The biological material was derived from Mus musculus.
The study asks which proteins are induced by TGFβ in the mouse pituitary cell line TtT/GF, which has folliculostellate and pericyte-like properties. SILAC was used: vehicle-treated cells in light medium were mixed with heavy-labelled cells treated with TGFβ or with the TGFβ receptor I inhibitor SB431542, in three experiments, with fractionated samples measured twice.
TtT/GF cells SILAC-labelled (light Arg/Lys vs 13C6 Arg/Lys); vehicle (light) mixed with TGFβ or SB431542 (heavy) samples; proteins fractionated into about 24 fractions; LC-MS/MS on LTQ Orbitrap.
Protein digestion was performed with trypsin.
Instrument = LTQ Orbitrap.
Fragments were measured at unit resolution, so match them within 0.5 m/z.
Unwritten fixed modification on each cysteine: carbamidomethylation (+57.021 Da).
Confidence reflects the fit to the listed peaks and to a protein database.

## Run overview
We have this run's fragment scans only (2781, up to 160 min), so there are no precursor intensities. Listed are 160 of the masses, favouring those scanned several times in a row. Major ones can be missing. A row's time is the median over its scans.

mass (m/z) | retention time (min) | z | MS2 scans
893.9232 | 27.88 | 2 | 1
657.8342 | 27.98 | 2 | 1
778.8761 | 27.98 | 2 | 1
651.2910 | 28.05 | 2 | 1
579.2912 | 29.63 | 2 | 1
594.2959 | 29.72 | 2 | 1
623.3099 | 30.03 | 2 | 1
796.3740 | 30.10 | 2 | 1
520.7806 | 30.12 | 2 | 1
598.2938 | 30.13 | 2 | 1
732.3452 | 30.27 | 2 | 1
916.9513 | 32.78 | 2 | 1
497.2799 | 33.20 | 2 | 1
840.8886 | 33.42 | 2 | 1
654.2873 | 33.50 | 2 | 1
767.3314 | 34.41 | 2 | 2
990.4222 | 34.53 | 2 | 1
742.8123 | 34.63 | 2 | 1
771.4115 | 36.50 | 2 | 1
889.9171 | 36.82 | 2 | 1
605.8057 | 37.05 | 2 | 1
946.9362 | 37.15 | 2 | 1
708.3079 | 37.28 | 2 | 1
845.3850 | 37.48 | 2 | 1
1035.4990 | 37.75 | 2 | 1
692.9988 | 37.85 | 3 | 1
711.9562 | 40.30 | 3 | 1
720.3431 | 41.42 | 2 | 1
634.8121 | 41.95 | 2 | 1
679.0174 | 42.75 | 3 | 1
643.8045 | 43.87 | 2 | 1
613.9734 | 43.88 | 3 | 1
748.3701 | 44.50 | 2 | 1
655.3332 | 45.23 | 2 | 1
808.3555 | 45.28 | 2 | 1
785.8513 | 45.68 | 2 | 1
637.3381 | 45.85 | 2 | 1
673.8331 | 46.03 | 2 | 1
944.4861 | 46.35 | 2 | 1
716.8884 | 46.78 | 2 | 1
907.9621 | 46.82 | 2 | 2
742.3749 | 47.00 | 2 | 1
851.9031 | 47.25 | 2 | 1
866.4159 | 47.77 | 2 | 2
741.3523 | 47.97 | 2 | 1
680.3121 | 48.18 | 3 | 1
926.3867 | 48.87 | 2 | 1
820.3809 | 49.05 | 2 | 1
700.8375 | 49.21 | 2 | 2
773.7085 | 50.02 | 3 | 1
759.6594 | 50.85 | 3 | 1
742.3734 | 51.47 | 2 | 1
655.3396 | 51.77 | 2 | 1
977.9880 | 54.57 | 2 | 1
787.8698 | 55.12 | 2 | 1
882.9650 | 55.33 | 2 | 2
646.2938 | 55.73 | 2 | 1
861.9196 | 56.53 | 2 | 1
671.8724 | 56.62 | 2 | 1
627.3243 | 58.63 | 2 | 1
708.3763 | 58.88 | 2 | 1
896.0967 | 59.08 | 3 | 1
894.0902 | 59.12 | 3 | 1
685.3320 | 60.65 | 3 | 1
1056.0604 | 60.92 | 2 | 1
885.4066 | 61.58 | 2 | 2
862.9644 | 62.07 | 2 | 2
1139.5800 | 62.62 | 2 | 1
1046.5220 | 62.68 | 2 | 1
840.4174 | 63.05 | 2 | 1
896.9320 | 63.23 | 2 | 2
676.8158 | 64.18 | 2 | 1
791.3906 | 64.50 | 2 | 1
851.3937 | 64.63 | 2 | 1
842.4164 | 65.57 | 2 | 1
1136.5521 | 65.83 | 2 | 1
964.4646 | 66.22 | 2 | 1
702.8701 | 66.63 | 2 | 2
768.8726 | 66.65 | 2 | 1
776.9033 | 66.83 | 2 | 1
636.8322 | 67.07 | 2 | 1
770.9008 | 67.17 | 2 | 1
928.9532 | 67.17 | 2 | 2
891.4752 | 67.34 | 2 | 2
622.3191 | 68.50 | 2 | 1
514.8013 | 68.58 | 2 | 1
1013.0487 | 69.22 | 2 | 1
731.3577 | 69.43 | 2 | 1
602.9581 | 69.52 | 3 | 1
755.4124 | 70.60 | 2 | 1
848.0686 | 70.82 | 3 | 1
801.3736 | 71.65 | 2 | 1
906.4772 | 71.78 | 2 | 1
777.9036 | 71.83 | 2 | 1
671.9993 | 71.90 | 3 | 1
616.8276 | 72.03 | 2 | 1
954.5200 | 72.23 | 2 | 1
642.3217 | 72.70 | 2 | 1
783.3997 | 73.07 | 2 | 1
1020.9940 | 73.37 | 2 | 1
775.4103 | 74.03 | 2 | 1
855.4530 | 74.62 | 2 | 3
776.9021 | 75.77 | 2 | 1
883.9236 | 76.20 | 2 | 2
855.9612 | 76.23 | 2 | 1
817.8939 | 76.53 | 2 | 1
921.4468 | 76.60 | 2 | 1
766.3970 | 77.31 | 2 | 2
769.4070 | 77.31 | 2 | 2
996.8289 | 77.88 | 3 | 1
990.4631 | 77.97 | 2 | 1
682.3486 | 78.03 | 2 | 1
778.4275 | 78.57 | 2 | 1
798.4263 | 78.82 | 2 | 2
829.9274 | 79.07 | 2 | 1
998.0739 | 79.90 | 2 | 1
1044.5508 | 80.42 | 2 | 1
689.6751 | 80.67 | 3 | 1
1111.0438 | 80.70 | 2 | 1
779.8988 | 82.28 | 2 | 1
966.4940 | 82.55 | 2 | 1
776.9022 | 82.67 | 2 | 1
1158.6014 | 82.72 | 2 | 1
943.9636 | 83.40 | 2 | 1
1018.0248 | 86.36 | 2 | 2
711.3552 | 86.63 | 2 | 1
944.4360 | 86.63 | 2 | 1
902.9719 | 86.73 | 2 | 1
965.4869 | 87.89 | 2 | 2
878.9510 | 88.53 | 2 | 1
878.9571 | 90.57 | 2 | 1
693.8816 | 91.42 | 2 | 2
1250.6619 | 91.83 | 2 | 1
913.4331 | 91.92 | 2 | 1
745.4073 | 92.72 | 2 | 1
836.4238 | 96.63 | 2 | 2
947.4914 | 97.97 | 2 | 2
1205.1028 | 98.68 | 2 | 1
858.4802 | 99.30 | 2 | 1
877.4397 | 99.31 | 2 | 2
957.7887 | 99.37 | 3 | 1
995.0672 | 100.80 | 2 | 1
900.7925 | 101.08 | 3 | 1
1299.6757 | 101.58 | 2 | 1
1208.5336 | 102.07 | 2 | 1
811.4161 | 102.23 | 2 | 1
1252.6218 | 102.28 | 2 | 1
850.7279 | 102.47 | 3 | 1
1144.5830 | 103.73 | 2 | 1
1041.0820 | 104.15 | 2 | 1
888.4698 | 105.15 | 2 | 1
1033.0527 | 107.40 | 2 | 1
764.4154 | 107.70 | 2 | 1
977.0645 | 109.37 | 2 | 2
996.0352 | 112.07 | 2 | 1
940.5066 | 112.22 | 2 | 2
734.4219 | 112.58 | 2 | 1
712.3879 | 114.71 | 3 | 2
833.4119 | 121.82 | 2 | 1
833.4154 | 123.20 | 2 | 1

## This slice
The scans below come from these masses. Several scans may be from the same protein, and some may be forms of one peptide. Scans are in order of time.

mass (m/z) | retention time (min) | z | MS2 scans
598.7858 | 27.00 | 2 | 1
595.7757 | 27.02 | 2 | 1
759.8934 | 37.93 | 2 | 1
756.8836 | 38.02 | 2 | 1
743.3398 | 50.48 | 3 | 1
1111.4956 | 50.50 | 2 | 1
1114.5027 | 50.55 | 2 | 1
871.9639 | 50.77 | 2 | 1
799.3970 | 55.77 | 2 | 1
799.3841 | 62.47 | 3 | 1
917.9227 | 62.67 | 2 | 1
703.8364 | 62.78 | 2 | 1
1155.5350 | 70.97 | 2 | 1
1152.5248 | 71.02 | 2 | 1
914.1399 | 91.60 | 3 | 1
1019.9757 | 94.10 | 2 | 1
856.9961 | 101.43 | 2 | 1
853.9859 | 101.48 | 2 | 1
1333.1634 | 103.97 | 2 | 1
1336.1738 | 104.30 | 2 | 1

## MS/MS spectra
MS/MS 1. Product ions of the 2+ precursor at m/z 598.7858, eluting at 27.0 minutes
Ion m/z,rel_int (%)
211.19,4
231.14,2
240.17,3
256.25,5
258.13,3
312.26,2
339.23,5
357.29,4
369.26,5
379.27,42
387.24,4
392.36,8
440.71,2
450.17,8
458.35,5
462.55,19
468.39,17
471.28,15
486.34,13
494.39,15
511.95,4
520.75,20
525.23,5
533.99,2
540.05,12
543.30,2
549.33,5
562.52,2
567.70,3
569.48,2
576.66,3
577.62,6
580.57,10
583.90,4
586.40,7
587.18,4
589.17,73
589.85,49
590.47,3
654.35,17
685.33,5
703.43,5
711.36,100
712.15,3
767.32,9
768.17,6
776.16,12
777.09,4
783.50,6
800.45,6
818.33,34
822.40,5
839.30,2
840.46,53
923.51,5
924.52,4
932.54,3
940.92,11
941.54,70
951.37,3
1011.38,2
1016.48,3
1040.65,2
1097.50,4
What each peak is:
y3 +PTR[+6.0201] 379.27
y4 +D 494.39
y5 +C 654.35
y6 +G 711.36
y7 +E 840.46
y8 +T 941.54
y8++ 471.28
y9 +V 1040.65
y9++ 520.75
y10 +G 1097.50
y10++ 549.33
b3 +VGV 256.25
b4 +T 357.29
b5 +E 486.34
b6 +G 543.30
b7 +C 703.43
b8 +D 818.33
b10 +PT 1016.48
y7-H2O 822.40
y8-H2O 923.51
y8-H2O++ 462.55
b4-H2O 339.23
b5-H2O 468.39
b6-H2O 525.23
b7-H2O 685.33
b8-H2O 800.45
precursor-H2O++ 589.85
Candidate: VGVTEGCDPTR[+6.0201], confident
Protein: Filamin-C (Flnc, Q8VHX6)

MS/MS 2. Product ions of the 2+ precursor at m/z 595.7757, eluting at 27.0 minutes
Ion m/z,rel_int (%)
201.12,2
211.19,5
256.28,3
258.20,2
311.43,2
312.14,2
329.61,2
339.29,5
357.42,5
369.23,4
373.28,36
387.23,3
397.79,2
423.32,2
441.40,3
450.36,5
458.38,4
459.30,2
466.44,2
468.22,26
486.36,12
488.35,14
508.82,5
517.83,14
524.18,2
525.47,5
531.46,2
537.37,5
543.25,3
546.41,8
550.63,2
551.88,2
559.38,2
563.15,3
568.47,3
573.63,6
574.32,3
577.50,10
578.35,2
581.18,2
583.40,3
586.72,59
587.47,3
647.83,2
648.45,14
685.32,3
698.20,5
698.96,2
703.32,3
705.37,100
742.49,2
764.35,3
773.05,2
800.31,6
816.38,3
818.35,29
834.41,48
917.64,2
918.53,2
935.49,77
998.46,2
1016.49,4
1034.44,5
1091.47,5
Against scan 1, this peptide measures about 6.02 Da lighter. Recurring here: scan 1's b3, b4, b5, b6, b7 and b8. Moved by the same mass: that scan's y3 to 373.28, y4 to 488.35, y5 to 648.45, y6 to 705.37, y7 to 834.41.
What each peak is:
y3 +PTR 373.28
y4 +D 488.35
y5 +C 648.45
y6 +G 705.37
y7 +E 834.41
y8 +T 935.49
y9 +V 1034.44
y9++ 517.83
y10 +G 1091.47
y10++ 546.41
b3 +VGV 256.28
b4 +T 357.42
b5 +E 486.36
b6 +G 543.25
b7 +C 703.32
b8 +D 818.35
y2-H2O 258.20
y7-H2O 816.38
y8-NH3 918.53
b4-H2O 339.29
b6-H2O 525.47
b7-H2O 685.32
b8-H2O 800.31
b10-H2O 998.46
a5 458.38
y8++ or b5-H2O 468.22
precursor-H2O++ 586.72
Candidate: VGVTEGCDPTR, confident
Protein: Filamin-C (Flnc, Q8VHX6)

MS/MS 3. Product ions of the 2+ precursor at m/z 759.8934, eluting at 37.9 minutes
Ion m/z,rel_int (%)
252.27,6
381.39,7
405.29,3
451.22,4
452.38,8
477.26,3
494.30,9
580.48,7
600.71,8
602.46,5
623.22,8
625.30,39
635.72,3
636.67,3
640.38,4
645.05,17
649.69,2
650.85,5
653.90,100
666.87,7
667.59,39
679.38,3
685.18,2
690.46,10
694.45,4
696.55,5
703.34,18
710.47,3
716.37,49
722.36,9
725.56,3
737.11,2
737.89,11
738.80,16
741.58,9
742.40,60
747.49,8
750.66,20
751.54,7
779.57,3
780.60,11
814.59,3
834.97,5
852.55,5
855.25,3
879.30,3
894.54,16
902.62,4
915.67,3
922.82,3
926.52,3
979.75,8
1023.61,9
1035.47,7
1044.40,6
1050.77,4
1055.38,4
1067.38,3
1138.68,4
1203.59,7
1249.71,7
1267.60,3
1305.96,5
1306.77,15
What each peak is:
y3 +EAR[+6.0201] 381.39
y4 +A 452.38
y5 +Q 580.48
y6 +S 667.59
y7 +L 780.60
y8 +N 894.54
y9 +E 1023.61
y12 +GPE 1306.77
y12++ 653.90
y13++ +V 703.34
b8 852.55
b11 +SQA 1138.68
b12 +E 1267.60
y12-H2O++ 645.05
b7-NH3 722.36
b10-NH3 1050.77
b6 or y11++ 625.30
Candidate: IVGPEENLSQAEAR[+6.0201], confident
Protein: Procollagen-lysine,2-oxoglutarate 5-dioxygenase 2 (Plod2, Q9R0B9)

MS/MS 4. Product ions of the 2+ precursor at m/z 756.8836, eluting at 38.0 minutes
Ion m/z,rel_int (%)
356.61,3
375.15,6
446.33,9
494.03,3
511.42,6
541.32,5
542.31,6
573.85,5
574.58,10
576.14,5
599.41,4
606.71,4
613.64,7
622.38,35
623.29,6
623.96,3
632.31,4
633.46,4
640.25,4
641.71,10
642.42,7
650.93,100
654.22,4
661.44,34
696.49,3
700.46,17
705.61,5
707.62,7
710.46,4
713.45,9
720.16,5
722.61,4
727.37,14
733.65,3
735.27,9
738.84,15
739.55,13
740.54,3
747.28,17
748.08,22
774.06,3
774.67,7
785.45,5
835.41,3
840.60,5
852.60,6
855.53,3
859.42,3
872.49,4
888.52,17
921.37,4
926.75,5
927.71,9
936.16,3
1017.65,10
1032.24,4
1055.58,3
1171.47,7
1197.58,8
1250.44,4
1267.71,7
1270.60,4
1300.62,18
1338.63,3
Against scan 3, the neutral mass is about 6.02 Da lighter. The peaks in common include that scan's b8 and b12. Moved by the same mass: scan 3's y3 to 375.15, y4 to 446.33, y5 to 574.58, y6 to 661.44, y8 to 888.52.
What each peak is:
y3 +EAR 375.15
y4 +A 446.33
y5 +Q 574.58
y6 +S 661.44
y8 +NL 888.52
y9 +E 1017.65
y11++ +PE 622.38
y12 +G 1300.62
y12++ 650.93
y13++ +V 700.46
b7 739.55
b8 +L 852.60
b12 1267.71
b13 +A 1338.63
precursor-H2O++ 748.08
b7 isotope 740.54
Candidate: IVGPEENLSQAEAR, confident
Protein: Procollagen-lysine,2-oxoglutarate 5-dioxygenase 2 (Plod2, Q9R0B9)

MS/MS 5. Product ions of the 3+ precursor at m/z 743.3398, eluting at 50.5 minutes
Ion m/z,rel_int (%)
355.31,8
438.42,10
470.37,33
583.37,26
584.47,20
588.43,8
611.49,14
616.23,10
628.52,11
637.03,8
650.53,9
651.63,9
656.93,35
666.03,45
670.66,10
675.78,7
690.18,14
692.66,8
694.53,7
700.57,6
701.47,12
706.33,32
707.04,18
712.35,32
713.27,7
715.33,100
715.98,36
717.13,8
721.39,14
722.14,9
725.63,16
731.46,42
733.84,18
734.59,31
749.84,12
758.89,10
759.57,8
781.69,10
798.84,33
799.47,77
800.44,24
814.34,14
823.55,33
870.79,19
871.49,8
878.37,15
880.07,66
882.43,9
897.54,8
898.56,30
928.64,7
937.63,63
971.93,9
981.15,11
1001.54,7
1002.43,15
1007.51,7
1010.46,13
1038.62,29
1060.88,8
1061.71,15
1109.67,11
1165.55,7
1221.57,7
What each peak is:
y3 +SDK[+6.0201] 355.31
y4 +D 470.37
y5 +L 583.37
y6 +E 712.35
y7 +S 799.47
y8 +V 898.56
y9 +Y 1061.71
y10 +C 1221.57
y10++ 611.49
y11++ +E 675.78
y16++ 897.54
b7 650.53
b9 +VE 878.37
b10 +E 1007.51
b12++ +CY 666.03
b13++ +V 715.33
b14++ +S 758.89
b15++ +E 823.55
b16++ +L 880.07
b17++ +D 937.63
b18++ +S 981.15
b19++ +D 1038.62
y6-H2O 694.53
b12-H2O++ 656.93
b17-H2O++ 928.64
b8-H2O or y12-H2O++ 731.46
y6 isotope 713.27
y7 isotope 800.44
Candidate: VHTPSGAVEECYVSELDSDK[+6.0201], confident
Protein: Filamin-C (Flnc, Q8VHX6)

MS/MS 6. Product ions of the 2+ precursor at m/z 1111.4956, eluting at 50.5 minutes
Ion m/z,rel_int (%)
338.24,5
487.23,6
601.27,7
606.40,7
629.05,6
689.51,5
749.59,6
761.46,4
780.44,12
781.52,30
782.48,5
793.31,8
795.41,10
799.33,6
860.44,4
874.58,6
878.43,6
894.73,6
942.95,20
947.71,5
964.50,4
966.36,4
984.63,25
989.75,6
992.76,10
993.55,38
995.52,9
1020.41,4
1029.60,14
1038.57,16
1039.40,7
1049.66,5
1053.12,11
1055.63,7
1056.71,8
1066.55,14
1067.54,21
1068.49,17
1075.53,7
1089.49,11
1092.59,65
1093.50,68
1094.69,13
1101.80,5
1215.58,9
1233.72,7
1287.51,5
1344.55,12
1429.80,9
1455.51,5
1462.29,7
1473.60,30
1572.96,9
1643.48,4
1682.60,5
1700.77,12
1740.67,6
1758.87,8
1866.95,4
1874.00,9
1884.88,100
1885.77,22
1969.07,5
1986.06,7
Relative to scan 5, this peptide measures about 6.02 Da lighter. The peaks in common include that scan's b9. Moved by the same mass, divided by the ion's charge: scan 5's y7 to 793.31, y9 to 1055.63, y10 to 1215.58, y16++ to 894.73.
What each peak is:
y7 793.31
y9 +YV 1055.63
y10 +C 1215.58
y11 +E 1344.55
y12 +E 1473.60
y13 +V 1572.96
y15 +GA 1700.77
y16++ +S 894.73
y17 +P 1884.88
y17++ 942.95
y18 +T 1986.06
y18++ 993.55
b3 +VHT 338.24
b8 749.59
b9 +E 878.43
b13 1429.80
b16 +SEL 1758.87
b17 +D 1874.00
y6-NH3 689.51
y8-H2O 874.58
y12-H2O 1455.51
y17-H2O 1866.95
y18-NH3 1969.07
y18-H2O++ 984.63
y19-H2O++ 1053.12
b9-H2O 860.44
b16-H2O 1740.67
b19-H2O++ 1029.60
y9-NH3 or b19++ 1038.57
y17 isotope 1885.77
Candidate: VHTPSGAVEECYVSELDSDK, confident
Protein: Filamin-C (Flnc, Q8VHX6)

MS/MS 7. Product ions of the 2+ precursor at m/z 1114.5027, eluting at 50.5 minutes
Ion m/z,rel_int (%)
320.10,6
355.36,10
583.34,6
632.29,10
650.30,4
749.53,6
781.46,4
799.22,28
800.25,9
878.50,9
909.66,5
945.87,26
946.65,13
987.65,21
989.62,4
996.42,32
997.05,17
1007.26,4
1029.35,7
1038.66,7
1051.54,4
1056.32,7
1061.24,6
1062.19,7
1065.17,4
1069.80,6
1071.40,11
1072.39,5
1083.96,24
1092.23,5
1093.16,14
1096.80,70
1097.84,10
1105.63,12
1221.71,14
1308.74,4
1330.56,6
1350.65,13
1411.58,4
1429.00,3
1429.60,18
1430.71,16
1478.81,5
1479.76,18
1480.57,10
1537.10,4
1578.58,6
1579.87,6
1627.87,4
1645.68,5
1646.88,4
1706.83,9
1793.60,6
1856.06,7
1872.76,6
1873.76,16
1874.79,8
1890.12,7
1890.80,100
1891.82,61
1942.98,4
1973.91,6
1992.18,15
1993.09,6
Same neutral mass as scan 5, in a different charge state and at about the same time. The peaks in common include scan 5's b7, b9, b19++, y3, y5, y7 and y10.
What each peak is:
y3 +SDK[+6.0201] 355.36
y5 +LD 583.34
y7 +SE 799.22
y10 +CYV 1221.71
y11 +E 1350.65
y12 +E 1479.76
y13 +V 1578.58
y15 +GA 1706.83
y17 +PS 1890.80
y17++ 945.87
y18 +T 1992.18
y18++ 996.42
y19++ +H 1065.17
b7 650.30
b8 +V 749.53
b9 +E 878.50
b12 +ECY 1330.56
b13 +V 1429.60
b15 +SE 1645.68
b17 +LD 1873.76
b19++ +SD 1038.66
y7-H2O 781.46
y17-H2O 1872.76
y18-H2O 1973.91
y18-H2O++ 987.65
b3-H2O 320.10
b7-H2O 632.29
b10-H2O 989.62
b13-H2O 1411.58
b15-H2O 1627.87
b17-H2O 1856.06
b18-H2O 1942.98
precursor-H2O++ 1105.63
y7 isotope 800.25
b13 isotope 1430.71
y12 isotope 1480.57
b15 isotope 1646.88
b17 isotope 1874.79
y17 isotope 1891.82
y18 isotope 1993.09
Candidate: VHTPSGAVEECYVSELDSDK[+6.0201], confident
Protein: Filamin-C (Flnc, Q8VHX6)

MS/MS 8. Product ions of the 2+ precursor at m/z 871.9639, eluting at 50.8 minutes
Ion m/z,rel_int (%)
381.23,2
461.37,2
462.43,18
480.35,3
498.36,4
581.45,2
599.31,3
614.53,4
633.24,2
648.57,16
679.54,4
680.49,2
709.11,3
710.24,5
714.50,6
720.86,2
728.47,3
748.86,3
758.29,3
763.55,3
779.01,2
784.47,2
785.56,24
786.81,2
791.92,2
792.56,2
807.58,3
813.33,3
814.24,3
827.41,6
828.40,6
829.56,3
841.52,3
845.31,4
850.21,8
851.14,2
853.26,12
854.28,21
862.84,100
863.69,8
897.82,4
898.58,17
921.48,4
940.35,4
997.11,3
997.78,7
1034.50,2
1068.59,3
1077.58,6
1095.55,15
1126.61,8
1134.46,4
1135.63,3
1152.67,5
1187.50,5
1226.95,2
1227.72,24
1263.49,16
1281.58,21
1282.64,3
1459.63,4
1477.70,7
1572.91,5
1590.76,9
What each peak is:
y4 462.43
y6 +GE 648.57
y7 +H 785.56
y8 +I 898.58
y9 +V 997.78
y10 +E 1126.61
y11 +T 1227.72
y11++ 614.53
y13++ +TV 714.50
y14++ +E 779.01
y15++ +G 807.58
b8 845.31
b10 +IH 1095.55
b11 +G 1152.67
b12 +E 1281.58
b14 +PV 1477.70
b15 +I 1590.76
b5-H2O 498.36
b6-H2O 599.31
b7-H2O 728.47
b8-H2O 827.41
b9-H2O 940.35
b10-H2O 1077.58
b11-H2O 1134.46
b12-H2O 1263.49
b14-H2O 1459.63
b15-H2O 1572.91
precursor-H2O++ 862.84
b11-H2O isotope 1135.63
b12 isotope 1282.64
Candidate: EGETVTEVIHGEPVIK[+6.0201], confident
Protein: Periostin (Postn, Q62009)

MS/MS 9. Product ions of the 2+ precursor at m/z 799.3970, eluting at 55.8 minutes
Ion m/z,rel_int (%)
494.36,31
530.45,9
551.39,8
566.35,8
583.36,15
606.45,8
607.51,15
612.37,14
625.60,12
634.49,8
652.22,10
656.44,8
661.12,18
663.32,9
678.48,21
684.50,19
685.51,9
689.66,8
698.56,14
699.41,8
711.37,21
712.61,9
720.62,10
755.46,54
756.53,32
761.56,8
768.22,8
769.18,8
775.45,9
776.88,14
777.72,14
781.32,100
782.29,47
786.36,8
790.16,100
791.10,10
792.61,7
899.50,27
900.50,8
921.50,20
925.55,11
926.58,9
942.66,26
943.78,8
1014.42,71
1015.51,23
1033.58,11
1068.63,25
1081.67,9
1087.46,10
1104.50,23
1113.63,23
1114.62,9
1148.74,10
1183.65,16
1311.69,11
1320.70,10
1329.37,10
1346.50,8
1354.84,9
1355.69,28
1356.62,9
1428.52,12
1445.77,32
What each peak is:
y4 494.36
y5 +L 607.51
y6 +A 678.48
y7 +N 792.61
y8 +E 921.50
y9 +F 1068.63
y10 +D 1183.65
y11 +Q 1311.69
y11++ 656.44
y12++ +Q 720.62
b10 1104.50
b12 +NQ 1346.50
b13 +V 1445.77
y7-NH3 775.45
b10-NH3 1087.46
precursor-H2O++ 790.16
Candidate: ASQQDFENALNQVK[+6.0201], confident
Protein: Enoyl-CoA delta isomerase 2 (Eci2, Q9WUR2)

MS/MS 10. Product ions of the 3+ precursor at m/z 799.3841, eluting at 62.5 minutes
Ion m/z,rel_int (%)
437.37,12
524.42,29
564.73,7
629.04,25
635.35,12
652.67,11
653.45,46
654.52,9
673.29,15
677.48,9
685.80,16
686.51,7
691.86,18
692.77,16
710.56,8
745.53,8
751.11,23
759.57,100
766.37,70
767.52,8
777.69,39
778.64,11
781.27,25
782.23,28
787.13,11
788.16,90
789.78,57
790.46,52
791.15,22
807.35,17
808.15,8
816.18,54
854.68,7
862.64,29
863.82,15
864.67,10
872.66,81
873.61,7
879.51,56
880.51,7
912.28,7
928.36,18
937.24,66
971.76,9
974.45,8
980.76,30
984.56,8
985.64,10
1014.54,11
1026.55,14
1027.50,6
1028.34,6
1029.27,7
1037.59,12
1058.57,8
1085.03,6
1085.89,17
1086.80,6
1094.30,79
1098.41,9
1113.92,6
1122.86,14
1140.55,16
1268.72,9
What each peak is:
y4 437.37
y5 +S 524.42
y6 +E 653.45
y7 +L 766.37
y8 +L 879.51
y9 +F 1026.55
y10 +N 1140.55
y11 +Q 1268.72
y12++ +N 691.86
y15++ +DPE 862.64
y16++ +V 912.28
b6 673.29
b7 +D 788.16
b9 +PE 1014.54
b10++ +N 564.73
b11++ +Q 629.04
b12++ +N 685.80
b13++ +F 759.57
b14++ +L 816.18
b15++ +L 872.66
b16++ +E 937.24
b17++ +S 980.76
b18++ +N 1037.59
b19++ +L 1094.30
b20++ +G 1122.86
b19-H2O++ 1085.03
y6-H2O or y11++ 635.35
y6 isotope 654.52
y7 isotope 767.52
y8 isotope 880.51
y9 isotope 1027.50
Candidate: SHYADVDPENQNFLLESNLGK[+6.0201], confident
Protein: Sodium-coupled neutral amino acid symporter 2 (Slc38a2, Q8CFE6)

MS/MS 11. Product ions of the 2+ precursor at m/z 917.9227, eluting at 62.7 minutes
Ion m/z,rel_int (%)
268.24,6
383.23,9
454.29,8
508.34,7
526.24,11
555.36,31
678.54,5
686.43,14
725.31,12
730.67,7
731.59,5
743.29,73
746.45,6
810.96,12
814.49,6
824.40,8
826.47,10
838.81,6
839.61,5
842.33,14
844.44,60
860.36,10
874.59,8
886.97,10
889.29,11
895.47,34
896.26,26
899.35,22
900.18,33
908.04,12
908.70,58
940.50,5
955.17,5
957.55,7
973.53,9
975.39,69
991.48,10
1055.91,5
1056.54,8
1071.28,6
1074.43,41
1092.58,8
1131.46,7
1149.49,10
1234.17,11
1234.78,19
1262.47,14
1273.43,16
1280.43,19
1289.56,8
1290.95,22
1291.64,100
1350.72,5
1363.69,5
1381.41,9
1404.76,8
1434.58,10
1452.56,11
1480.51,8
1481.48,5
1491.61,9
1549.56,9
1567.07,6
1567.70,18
What each peak is:
y2 +SR[+6.0201] 268.24
y3 +D 383.23
y4 +A 454.29
y5 +T 555.36
y6 +M 686.43
y7 +G 743.29
y8 +T 844.44
y9 +M 975.39
y10 +V 1074.43
y12 +GC 1291.64
y13 +I 1404.76
y14 +S 1491.61
y14++ 746.45
y15++ +E 810.96
b8 860.36
b9 +M 991.48
b10 +T 1092.58
b11 +G 1149.49
b12 +M 1280.43
b13 +T 1381.41
b14 +A 1452.56
b15 +D 1567.70
y7-H2O 725.31
y8-H2O 826.47
y9-H2O 957.55
y10-H2O 1056.54
b5-H2O 526.24
b8-H2O 842.33
b9-H2O 973.53
b11-H2O 1131.46
b12-H2O 1262.47
b13-H2O 1363.69
b14-H2O 1434.58
b15-H2O 1549.56
precursor-H2O++ 908.70
Candidate: ITESIGCVMTGMTADSR[+6.0201], confident
Protein: Proteasome subunit alpha type-6 (Psma6, Q9QUM9)

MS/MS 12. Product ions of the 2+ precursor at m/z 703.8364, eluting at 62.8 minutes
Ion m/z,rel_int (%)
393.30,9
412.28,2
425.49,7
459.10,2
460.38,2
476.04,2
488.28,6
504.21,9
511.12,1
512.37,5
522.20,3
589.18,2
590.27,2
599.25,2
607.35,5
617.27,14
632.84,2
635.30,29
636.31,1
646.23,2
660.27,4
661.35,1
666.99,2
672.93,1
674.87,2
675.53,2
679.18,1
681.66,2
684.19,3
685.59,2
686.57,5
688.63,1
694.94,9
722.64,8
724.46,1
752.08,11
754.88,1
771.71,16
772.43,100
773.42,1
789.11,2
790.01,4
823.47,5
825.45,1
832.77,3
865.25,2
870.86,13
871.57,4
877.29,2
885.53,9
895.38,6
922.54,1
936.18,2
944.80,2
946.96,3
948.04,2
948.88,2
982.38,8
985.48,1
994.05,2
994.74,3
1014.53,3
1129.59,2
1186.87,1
What each peak is:
y4 512.37
y5 +Y 675.53
y6 +P 772.43
y7 +I 885.53
y8 +E 1014.53
b4 393.30
b5 +E 522.20
b6 +I 635.30
b8 +PY 895.38
b9 +S 982.38
b5-H2O 504.21
b6-H2O 617.27
a6 607.35
precursor-H2O++ 694.94
b6 isotope 636.31
y6 isotope 773.42
Candidate: YGGDEIPYSPFR[+6.0201], confident
Protein: Filamin-C (Flnc, Q8VHX6)

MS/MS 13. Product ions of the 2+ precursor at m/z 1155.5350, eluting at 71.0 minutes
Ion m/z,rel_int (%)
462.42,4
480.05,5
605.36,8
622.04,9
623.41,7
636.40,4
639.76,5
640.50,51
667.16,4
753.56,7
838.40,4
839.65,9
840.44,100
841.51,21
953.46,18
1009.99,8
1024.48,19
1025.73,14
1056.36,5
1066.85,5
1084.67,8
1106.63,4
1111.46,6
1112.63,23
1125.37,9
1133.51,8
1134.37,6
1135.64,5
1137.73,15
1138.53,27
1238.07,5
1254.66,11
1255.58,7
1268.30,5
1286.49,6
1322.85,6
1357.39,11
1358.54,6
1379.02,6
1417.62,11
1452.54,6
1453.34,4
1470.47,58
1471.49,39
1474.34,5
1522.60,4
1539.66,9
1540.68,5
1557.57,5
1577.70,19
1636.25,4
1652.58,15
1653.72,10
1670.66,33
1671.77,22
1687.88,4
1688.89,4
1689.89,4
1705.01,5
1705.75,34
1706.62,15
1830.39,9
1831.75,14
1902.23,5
What each peak is:
y4 480.05
y5 +C 640.50
y6 +L 753.56
y7 +S 840.44
y8 +I 953.46
y9 +A 1024.48
y11 +TE 1254.66
y12 +Y 1417.62
y13 +C 1577.70
y14 +Q 1705.75
b5 605.36
b8 +QCY 1056.36
b10 +TE 1286.49
b11 +A 1357.39
b12 +I 1470.47
b13 +S 1557.57
b14 +L 1670.66
y10-H2O 1135.64
y14-H2O 1687.88
b10-H2O 1268.30
b12-H2O 1452.54
b13-H2O 1539.66
b14-H2O 1652.58
y7 isotope 841.51
y11 isotope 1255.58
b11 isotope 1358.54
b12-H2O isotope 1453.34
b12 isotope 1471.49
b14 isotope 1671.77
y14-H2O isotope 1688.89
y14 isotope 1706.62
Candidate: YEQAIQCYTEAISLCPTEK[+6.0201], confident
Protein: Mitochondrial import receptor subunit TOM70 (Tomm70, Q9CZW5)

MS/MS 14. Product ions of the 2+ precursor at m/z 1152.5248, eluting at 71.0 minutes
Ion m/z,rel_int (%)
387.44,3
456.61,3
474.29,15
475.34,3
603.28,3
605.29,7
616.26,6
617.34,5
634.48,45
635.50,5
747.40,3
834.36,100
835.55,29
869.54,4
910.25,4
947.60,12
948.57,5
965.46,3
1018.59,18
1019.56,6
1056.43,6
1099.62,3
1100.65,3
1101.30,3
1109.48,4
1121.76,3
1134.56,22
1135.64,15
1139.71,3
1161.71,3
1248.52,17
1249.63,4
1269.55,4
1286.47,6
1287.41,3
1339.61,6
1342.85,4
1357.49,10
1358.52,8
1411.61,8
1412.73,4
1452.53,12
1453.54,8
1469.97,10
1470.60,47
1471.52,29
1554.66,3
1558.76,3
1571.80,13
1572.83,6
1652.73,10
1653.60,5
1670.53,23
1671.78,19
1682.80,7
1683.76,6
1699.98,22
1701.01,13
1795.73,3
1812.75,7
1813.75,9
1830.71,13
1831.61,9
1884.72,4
Compared with scan 13, this peptide measures about 6.02 Da lighter. The peaks in common include scan 13's b5, b8, b10, b11, b12 and b14. Shifted by that mass: that scan's y4 to 474.29, y5 to 634.48, y6 to 747.40, y7 to 834.36, y8 to 947.60.
What each peak is:
y4 474.29
y5 +C 634.48
y6 +L 747.40
y7 +S 834.36
y8 +I 947.60
y9 +A 1018.59
y11 +TE 1248.52
y12 +Y 1411.61
y13 +C 1571.80
y14 +Q 1699.98
b5 605.29
b8 +QCY 1056.43
b10 +TE 1286.47
b11 +A 1357.49
b12 +I 1470.60
b14 +SL 1670.53
b15 +C 1830.71
y5-H2O 616.26
y13-NH3 1554.66
y14-NH3 1682.80
y15-NH3 1795.73
b10-NH3 1269.55
b11-H2O 1339.61
b12-H2O 1452.53
b14-H2O 1652.73
b15-NH3 1813.75
y4 isotope 475.34
y5 isotope 635.50
y7 isotope 835.55
y8 isotope 948.57
y9 isotope 1019.56
y11 isotope 1249.63
b10 isotope 1287.41
b11 isotope 1358.52
y12 isotope 1412.73
b12 isotope 1471.52
y13 isotope 1572.83
y14-NH3 isotope 1683.76
y14 isotope 1701.01
b15 isotope 1831.61
Candidate: YEQAIQCYTEAISLCPTEK, confident
Protein: Mitochondrial import receptor subunit TOM70 (Tomm70, Q9CZW5)

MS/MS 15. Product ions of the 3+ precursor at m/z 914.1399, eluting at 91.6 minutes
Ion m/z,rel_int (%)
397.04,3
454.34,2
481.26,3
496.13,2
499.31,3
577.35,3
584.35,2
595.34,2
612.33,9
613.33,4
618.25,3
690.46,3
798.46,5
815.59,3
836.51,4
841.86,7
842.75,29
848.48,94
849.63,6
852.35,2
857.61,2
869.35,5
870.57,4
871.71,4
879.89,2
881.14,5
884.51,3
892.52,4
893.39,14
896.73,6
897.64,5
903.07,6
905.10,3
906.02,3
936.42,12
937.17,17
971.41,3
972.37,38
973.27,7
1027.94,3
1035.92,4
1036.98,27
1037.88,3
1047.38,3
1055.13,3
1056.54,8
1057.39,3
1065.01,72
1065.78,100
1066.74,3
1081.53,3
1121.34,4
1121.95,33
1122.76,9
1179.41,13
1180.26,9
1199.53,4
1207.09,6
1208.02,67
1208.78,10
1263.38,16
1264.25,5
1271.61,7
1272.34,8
What each peak is:
y6 618.25
y17++ 936.42
y18++ +A 972.37
y19++ +E 1036.98
y20++ +G 1065.01
y21++ +I 1121.95
y22++ +D 1179.41
y23++ +G 1208.02
y24++ +Q 1271.61
y24+++ 848.48
b5 499.31
b6 +I 612.33
b8 +GE 798.46
b9 +A 869.35
b17++ 884.51
b6-NH3 595.34
b6 isotope 613.33
Candidate: VVQGDIGEANEDVTQIVEILHSGPSK[+6.0201], fairly confident
Protein: ATP-dependent RNA helicase DDX42 (Ddx42, Q810A7)

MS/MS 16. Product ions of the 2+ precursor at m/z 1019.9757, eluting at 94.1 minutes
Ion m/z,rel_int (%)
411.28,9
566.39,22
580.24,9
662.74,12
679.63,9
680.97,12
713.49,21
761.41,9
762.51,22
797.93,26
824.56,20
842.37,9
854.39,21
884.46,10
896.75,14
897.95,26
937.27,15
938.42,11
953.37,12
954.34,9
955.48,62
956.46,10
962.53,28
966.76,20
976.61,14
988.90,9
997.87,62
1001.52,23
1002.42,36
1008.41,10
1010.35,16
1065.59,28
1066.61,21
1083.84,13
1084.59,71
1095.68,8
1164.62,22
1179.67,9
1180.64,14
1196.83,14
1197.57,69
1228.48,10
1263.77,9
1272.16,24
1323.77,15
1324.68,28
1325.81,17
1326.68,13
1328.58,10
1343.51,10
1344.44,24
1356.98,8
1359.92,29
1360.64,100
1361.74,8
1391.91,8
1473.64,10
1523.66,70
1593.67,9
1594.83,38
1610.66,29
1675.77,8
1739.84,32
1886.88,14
What each peak is:
y4 566.39
y5 +F 713.49
y8 +ENQ 1084.59
y9 +I 1197.57
y10 +Y 1360.64
y10++ 680.97
y11 +Y 1523.66
y11++ 762.51
y12 +A 1594.83
y12++ 797.93
y13++ +L 854.39
y14++ +S 897.95
y15++ +E 962.53
b7 842.37
b12 1473.64
b13 +H 1610.66
b14 +E 1739.84
b15 +F 1886.88
y3-H2O 411.28
y9-H2O 1179.67
b13-NH3 1593.67
b7-H2O or y6-NH3 824.56
y7 or b8 955.48
b10-H2O or y9-NH3 1180.64
y10 isotope 1361.74
Candidate: DESLAYYIENQFHEFK[+6.0201], confident
Protein: Transferrin receptor protein 1 (Tfrc, Q62351)

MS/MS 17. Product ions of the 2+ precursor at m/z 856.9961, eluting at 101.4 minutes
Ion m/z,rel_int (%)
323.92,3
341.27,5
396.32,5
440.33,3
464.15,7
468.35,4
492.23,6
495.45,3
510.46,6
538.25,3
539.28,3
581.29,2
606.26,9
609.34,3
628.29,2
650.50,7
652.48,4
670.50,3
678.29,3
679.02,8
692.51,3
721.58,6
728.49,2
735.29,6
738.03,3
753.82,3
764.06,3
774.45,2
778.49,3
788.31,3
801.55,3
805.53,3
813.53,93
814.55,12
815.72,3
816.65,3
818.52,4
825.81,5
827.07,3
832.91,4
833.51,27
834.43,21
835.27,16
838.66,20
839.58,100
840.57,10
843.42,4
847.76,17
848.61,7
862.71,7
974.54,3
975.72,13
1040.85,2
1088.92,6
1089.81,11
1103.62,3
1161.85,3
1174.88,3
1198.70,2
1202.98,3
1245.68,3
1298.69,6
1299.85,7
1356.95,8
What each peak is:
y4 468.35
y5 +A 539.28
y6 +L 652.48
y8 +PL 862.71
y9 +I 975.72
y10 +N 1089.81
y11 +L 1202.98
y12 +P 1299.85
y12++ 650.50
y13 +G 1356.95
y13++ 679.02
y15++ +GL 764.06
b12 1174.88
b5-H2O 396.32
b9-H2O 833.51
precursor-H2O++ 847.76
Candidate: EGGLGPLNIPLLADVTK[+6.0201], confident
Protein: Peroxiredoxin-2 (Prdx2, Q61171)

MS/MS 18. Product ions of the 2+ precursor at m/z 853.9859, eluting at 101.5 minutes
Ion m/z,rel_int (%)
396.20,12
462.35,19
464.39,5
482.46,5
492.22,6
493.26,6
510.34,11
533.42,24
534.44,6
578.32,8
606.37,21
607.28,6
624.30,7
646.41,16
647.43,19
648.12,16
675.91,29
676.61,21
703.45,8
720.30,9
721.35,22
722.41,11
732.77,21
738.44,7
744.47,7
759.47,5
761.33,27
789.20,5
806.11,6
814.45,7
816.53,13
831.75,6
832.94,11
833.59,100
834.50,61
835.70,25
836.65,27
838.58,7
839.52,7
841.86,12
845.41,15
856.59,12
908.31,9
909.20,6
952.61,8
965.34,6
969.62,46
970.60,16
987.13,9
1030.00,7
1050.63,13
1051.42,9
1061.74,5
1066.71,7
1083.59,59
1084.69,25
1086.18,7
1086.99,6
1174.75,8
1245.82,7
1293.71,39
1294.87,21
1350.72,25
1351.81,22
Compared with scan 17, this peptide measures about 6.02 Da lighter. The peaks in common include that scan's b12. Moved by the same mass: that scan's y4 to 462.35, y5 to 533.42, y6 to 646.41, y8 to 856.59, y9 to 969.62.
What each peak is:
y4 462.35
y5 +A 533.42
y6 +L 646.41
y7 +L 759.47
y8 +P 856.59
y9 +I 969.62
y10 +N 1083.59
y12 +PL 1293.71
y12++ 647.43
y13 +G 1350.72
y13++ 675.91
y14++ +L 732.77
b7 624.30
b8 +N 738.44
b11 +IPL 1061.74
b12 +L 1174.75
b13 +A 1245.82
y8-H2O 838.58
y9-NH3 952.61
y10-NH3 1066.71
b5-H2O 396.20
b6-H2O 493.26
b7-H2O 606.37
b8-H2O 720.30
b8-NH3 721.35
b9-H2O 833.59
y5 isotope 534.44
b7-H2O isotope 607.28
b8-NH3 isotope 722.41
b9-H2O isotope 834.50
y9 isotope 970.60
y10 isotope 1084.69
y12 isotope 1294.87
y13 isotope 1351.81
Candidate: EGGLGPLNIPLLADVTK, confident
Protein: Peroxiredoxin-2 (Prdx2, Q61171)

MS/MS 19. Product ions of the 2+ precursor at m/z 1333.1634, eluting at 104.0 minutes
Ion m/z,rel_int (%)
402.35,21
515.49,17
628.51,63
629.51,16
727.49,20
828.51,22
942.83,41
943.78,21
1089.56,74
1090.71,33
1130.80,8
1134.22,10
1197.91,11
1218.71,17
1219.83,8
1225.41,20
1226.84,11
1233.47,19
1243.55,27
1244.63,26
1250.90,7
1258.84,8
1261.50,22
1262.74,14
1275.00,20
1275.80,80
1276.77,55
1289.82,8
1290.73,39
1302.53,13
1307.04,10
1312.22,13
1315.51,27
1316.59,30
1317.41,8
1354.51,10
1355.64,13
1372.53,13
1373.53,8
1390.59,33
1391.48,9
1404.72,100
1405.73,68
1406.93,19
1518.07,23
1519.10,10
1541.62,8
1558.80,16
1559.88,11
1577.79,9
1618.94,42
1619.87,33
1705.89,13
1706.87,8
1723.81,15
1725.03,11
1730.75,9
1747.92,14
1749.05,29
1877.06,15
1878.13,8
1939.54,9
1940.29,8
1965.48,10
What each peak is:
y4 402.35
y5 +L 515.49
y6 +L 628.51
y7 +V 727.49
y8 +T 828.51
y9 +N 942.83
y10 +F 1089.56
y11 +E 1218.71
y12 +G 1275.80
y13 +E 1404.72
y14 +I 1518.07
y15 +T 1618.94
y16 +E 1747.92
y17 +E 1877.06
y22++ 1197.91
b12 1261.50
b13 +E 1390.59
b16 +GEF 1723.81
y12-NH3 1258.84
b11-H2O 1130.80
b12-H2O 1243.55
b13-H2O 1372.53
b15-H2O 1558.80
b16-H2O 1705.89
y6 isotope 629.51
y9 isotope 943.78
y10 isotope 1090.71
y11 isotope 1219.83
y12 isotope 1276.77
b13 isotope 1391.48
y13 isotope 1405.73
y14 isotope 1519.10
b15-H2O isotope 1559.88
y15 isotope 1619.87
y17 isotope 1878.13
Candidate: VTAQSTNSEETIEGEFNTVLLAVGR, confident
Protein: Thioredoxin reductase 1, cytoplasmic (Txnrd1, Q9JMH6)

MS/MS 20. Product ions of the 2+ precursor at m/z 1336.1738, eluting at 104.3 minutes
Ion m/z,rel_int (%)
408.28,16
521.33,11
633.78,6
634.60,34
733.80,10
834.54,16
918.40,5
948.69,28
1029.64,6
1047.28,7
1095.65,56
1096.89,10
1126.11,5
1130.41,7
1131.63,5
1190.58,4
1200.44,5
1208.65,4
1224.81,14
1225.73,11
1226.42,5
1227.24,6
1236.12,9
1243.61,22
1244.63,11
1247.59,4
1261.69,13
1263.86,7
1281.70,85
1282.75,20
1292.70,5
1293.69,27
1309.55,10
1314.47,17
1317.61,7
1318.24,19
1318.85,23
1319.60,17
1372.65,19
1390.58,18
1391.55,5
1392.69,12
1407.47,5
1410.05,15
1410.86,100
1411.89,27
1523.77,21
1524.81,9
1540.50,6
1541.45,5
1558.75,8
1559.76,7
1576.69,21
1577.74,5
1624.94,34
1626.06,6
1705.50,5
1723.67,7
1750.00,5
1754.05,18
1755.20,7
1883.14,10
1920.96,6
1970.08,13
Relative to scan 19, the neutral mass is about 6.02 Da heavier. Recurring here: scan 19's b12, b13 and b16. Shifted by that mass: scan 19's y4 to 408.28, y5 to 521.33, y6 to 634.60, y7 to 733.80, y8 to 834.54.
What each peak is:
y4 408.28
y5 +L 521.33
y6 +L 634.60
y7 +V 733.80
y8 +T 834.54
y9 +N 948.69
y10 +F 1095.65
y11 +E 1224.81
y12 +G 1281.70
y13 +E 1410.86
y14 +I 1523.77
y15 +T 1624.94
y16 +E 1754.05
y17 +E 1883.14
y18 +S 1970.08
y23++ 1236.12
b9 918.40
b10 +E 1047.28
b12 +TI 1261.69
b13 +E 1390.58
b15 +GE 1576.69
b16 +F 1723.67
y12-H2O 1263.86
y13-H2O 1392.69
y23-H2O++ 1227.24
b10-H2O 1029.64
b11-H2O 1130.41
b12-H2O 1243.61
b13-H2O 1372.65
b15-H2O 1558.75
b18-H2O 1920.96
y11 isotope 1225.73
y12 isotope 1282.75
b13 isotope 1391.55
y13 isotope 1411.89
y14 isotope 1524.81
b15 isotope 1577.74
y15 isotope 1626.06
y16 isotope 1755.20
Candidate: VTAQSTNSEETIEGEFNTVLLAVGR[+6.0201], confident
Protein: Thioredoxin reductase 1, cytoplasmic (Txnrd1, Q9JMH6)

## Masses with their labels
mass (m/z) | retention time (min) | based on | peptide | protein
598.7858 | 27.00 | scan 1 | VGVTEGCDPTR[+6.0201] | Flnc
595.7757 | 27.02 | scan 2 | VGVTEGCDPTR | Flnc
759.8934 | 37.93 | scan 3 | IVGPEENLSQAEAR[+6.0201] | Plod2
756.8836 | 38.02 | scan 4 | IVGPEENLSQAEAR | Plod2
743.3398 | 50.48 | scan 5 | VHTPSGAVEECYVSELDSDK[+6.0201] | Flnc
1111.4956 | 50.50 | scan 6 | VHTPSGAVEECYVSELDSDK | Flnc
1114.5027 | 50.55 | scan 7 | VHTPSGAVEECYVSELDSDK[+6.0201] | Flnc
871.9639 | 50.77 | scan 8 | EGETVTEVIHGEPVIK[+6.0201] | Postn
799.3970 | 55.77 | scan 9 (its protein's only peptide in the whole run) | ASQQDFENALNQVK[+6.0201] | Eci2 (rests on one peptide)
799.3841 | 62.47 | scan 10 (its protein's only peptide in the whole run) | SHYADVDPENQNFLLESNLGK[+6.0201] | Slc38a2 (rests on one peptide)
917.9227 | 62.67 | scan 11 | ITESIGCVMTGMTADSR[+6.0201] | Psma6
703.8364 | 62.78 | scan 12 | YGGDEIPYSPFR[+6.0201] | Flnc
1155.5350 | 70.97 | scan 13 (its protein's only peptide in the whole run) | YEQAIQCYTEAISLCPTEK[+6.0201] | Tomm70 (rests on one peptide)
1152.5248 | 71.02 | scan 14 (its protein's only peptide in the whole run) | YEQAIQCYTEAISLCPTEK | Tomm70 (rests on one peptide)
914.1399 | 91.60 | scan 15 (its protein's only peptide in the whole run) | VVQGDIGEANEDVTQIVEILHSGPSK[+6.0201] | Ddx42 (rests on one peptide)
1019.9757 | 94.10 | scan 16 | DESLAYYIENQFHEFK[+6.0201] | Tfrc
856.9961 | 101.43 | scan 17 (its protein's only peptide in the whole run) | EGGLGPLNIPLLADVTK[+6.0201] | Prdx2 (rests on one peptide)
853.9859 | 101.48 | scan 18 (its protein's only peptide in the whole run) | EGGLGPLNIPLLADVTK | Prdx2 (rests on one peptide)
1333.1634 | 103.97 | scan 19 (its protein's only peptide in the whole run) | VTAQSTNSEETIEGEFNTVLLAVGR | Txnrd1 (rests on one peptide)
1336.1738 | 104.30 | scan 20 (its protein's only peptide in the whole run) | VTAQSTNSEETIEGEFNTVLLAVGR[+6.0201] | Txnrd1 (rests on one peptide)

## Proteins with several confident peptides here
- Scans 1, 2, 5, 6, 7 and 12: 3 peptides of Filamin-C (Flnc, Q8VHX6). These scans cover residues 1343-1353, 1617-1628 and 2445-2464 of its 2726 residues.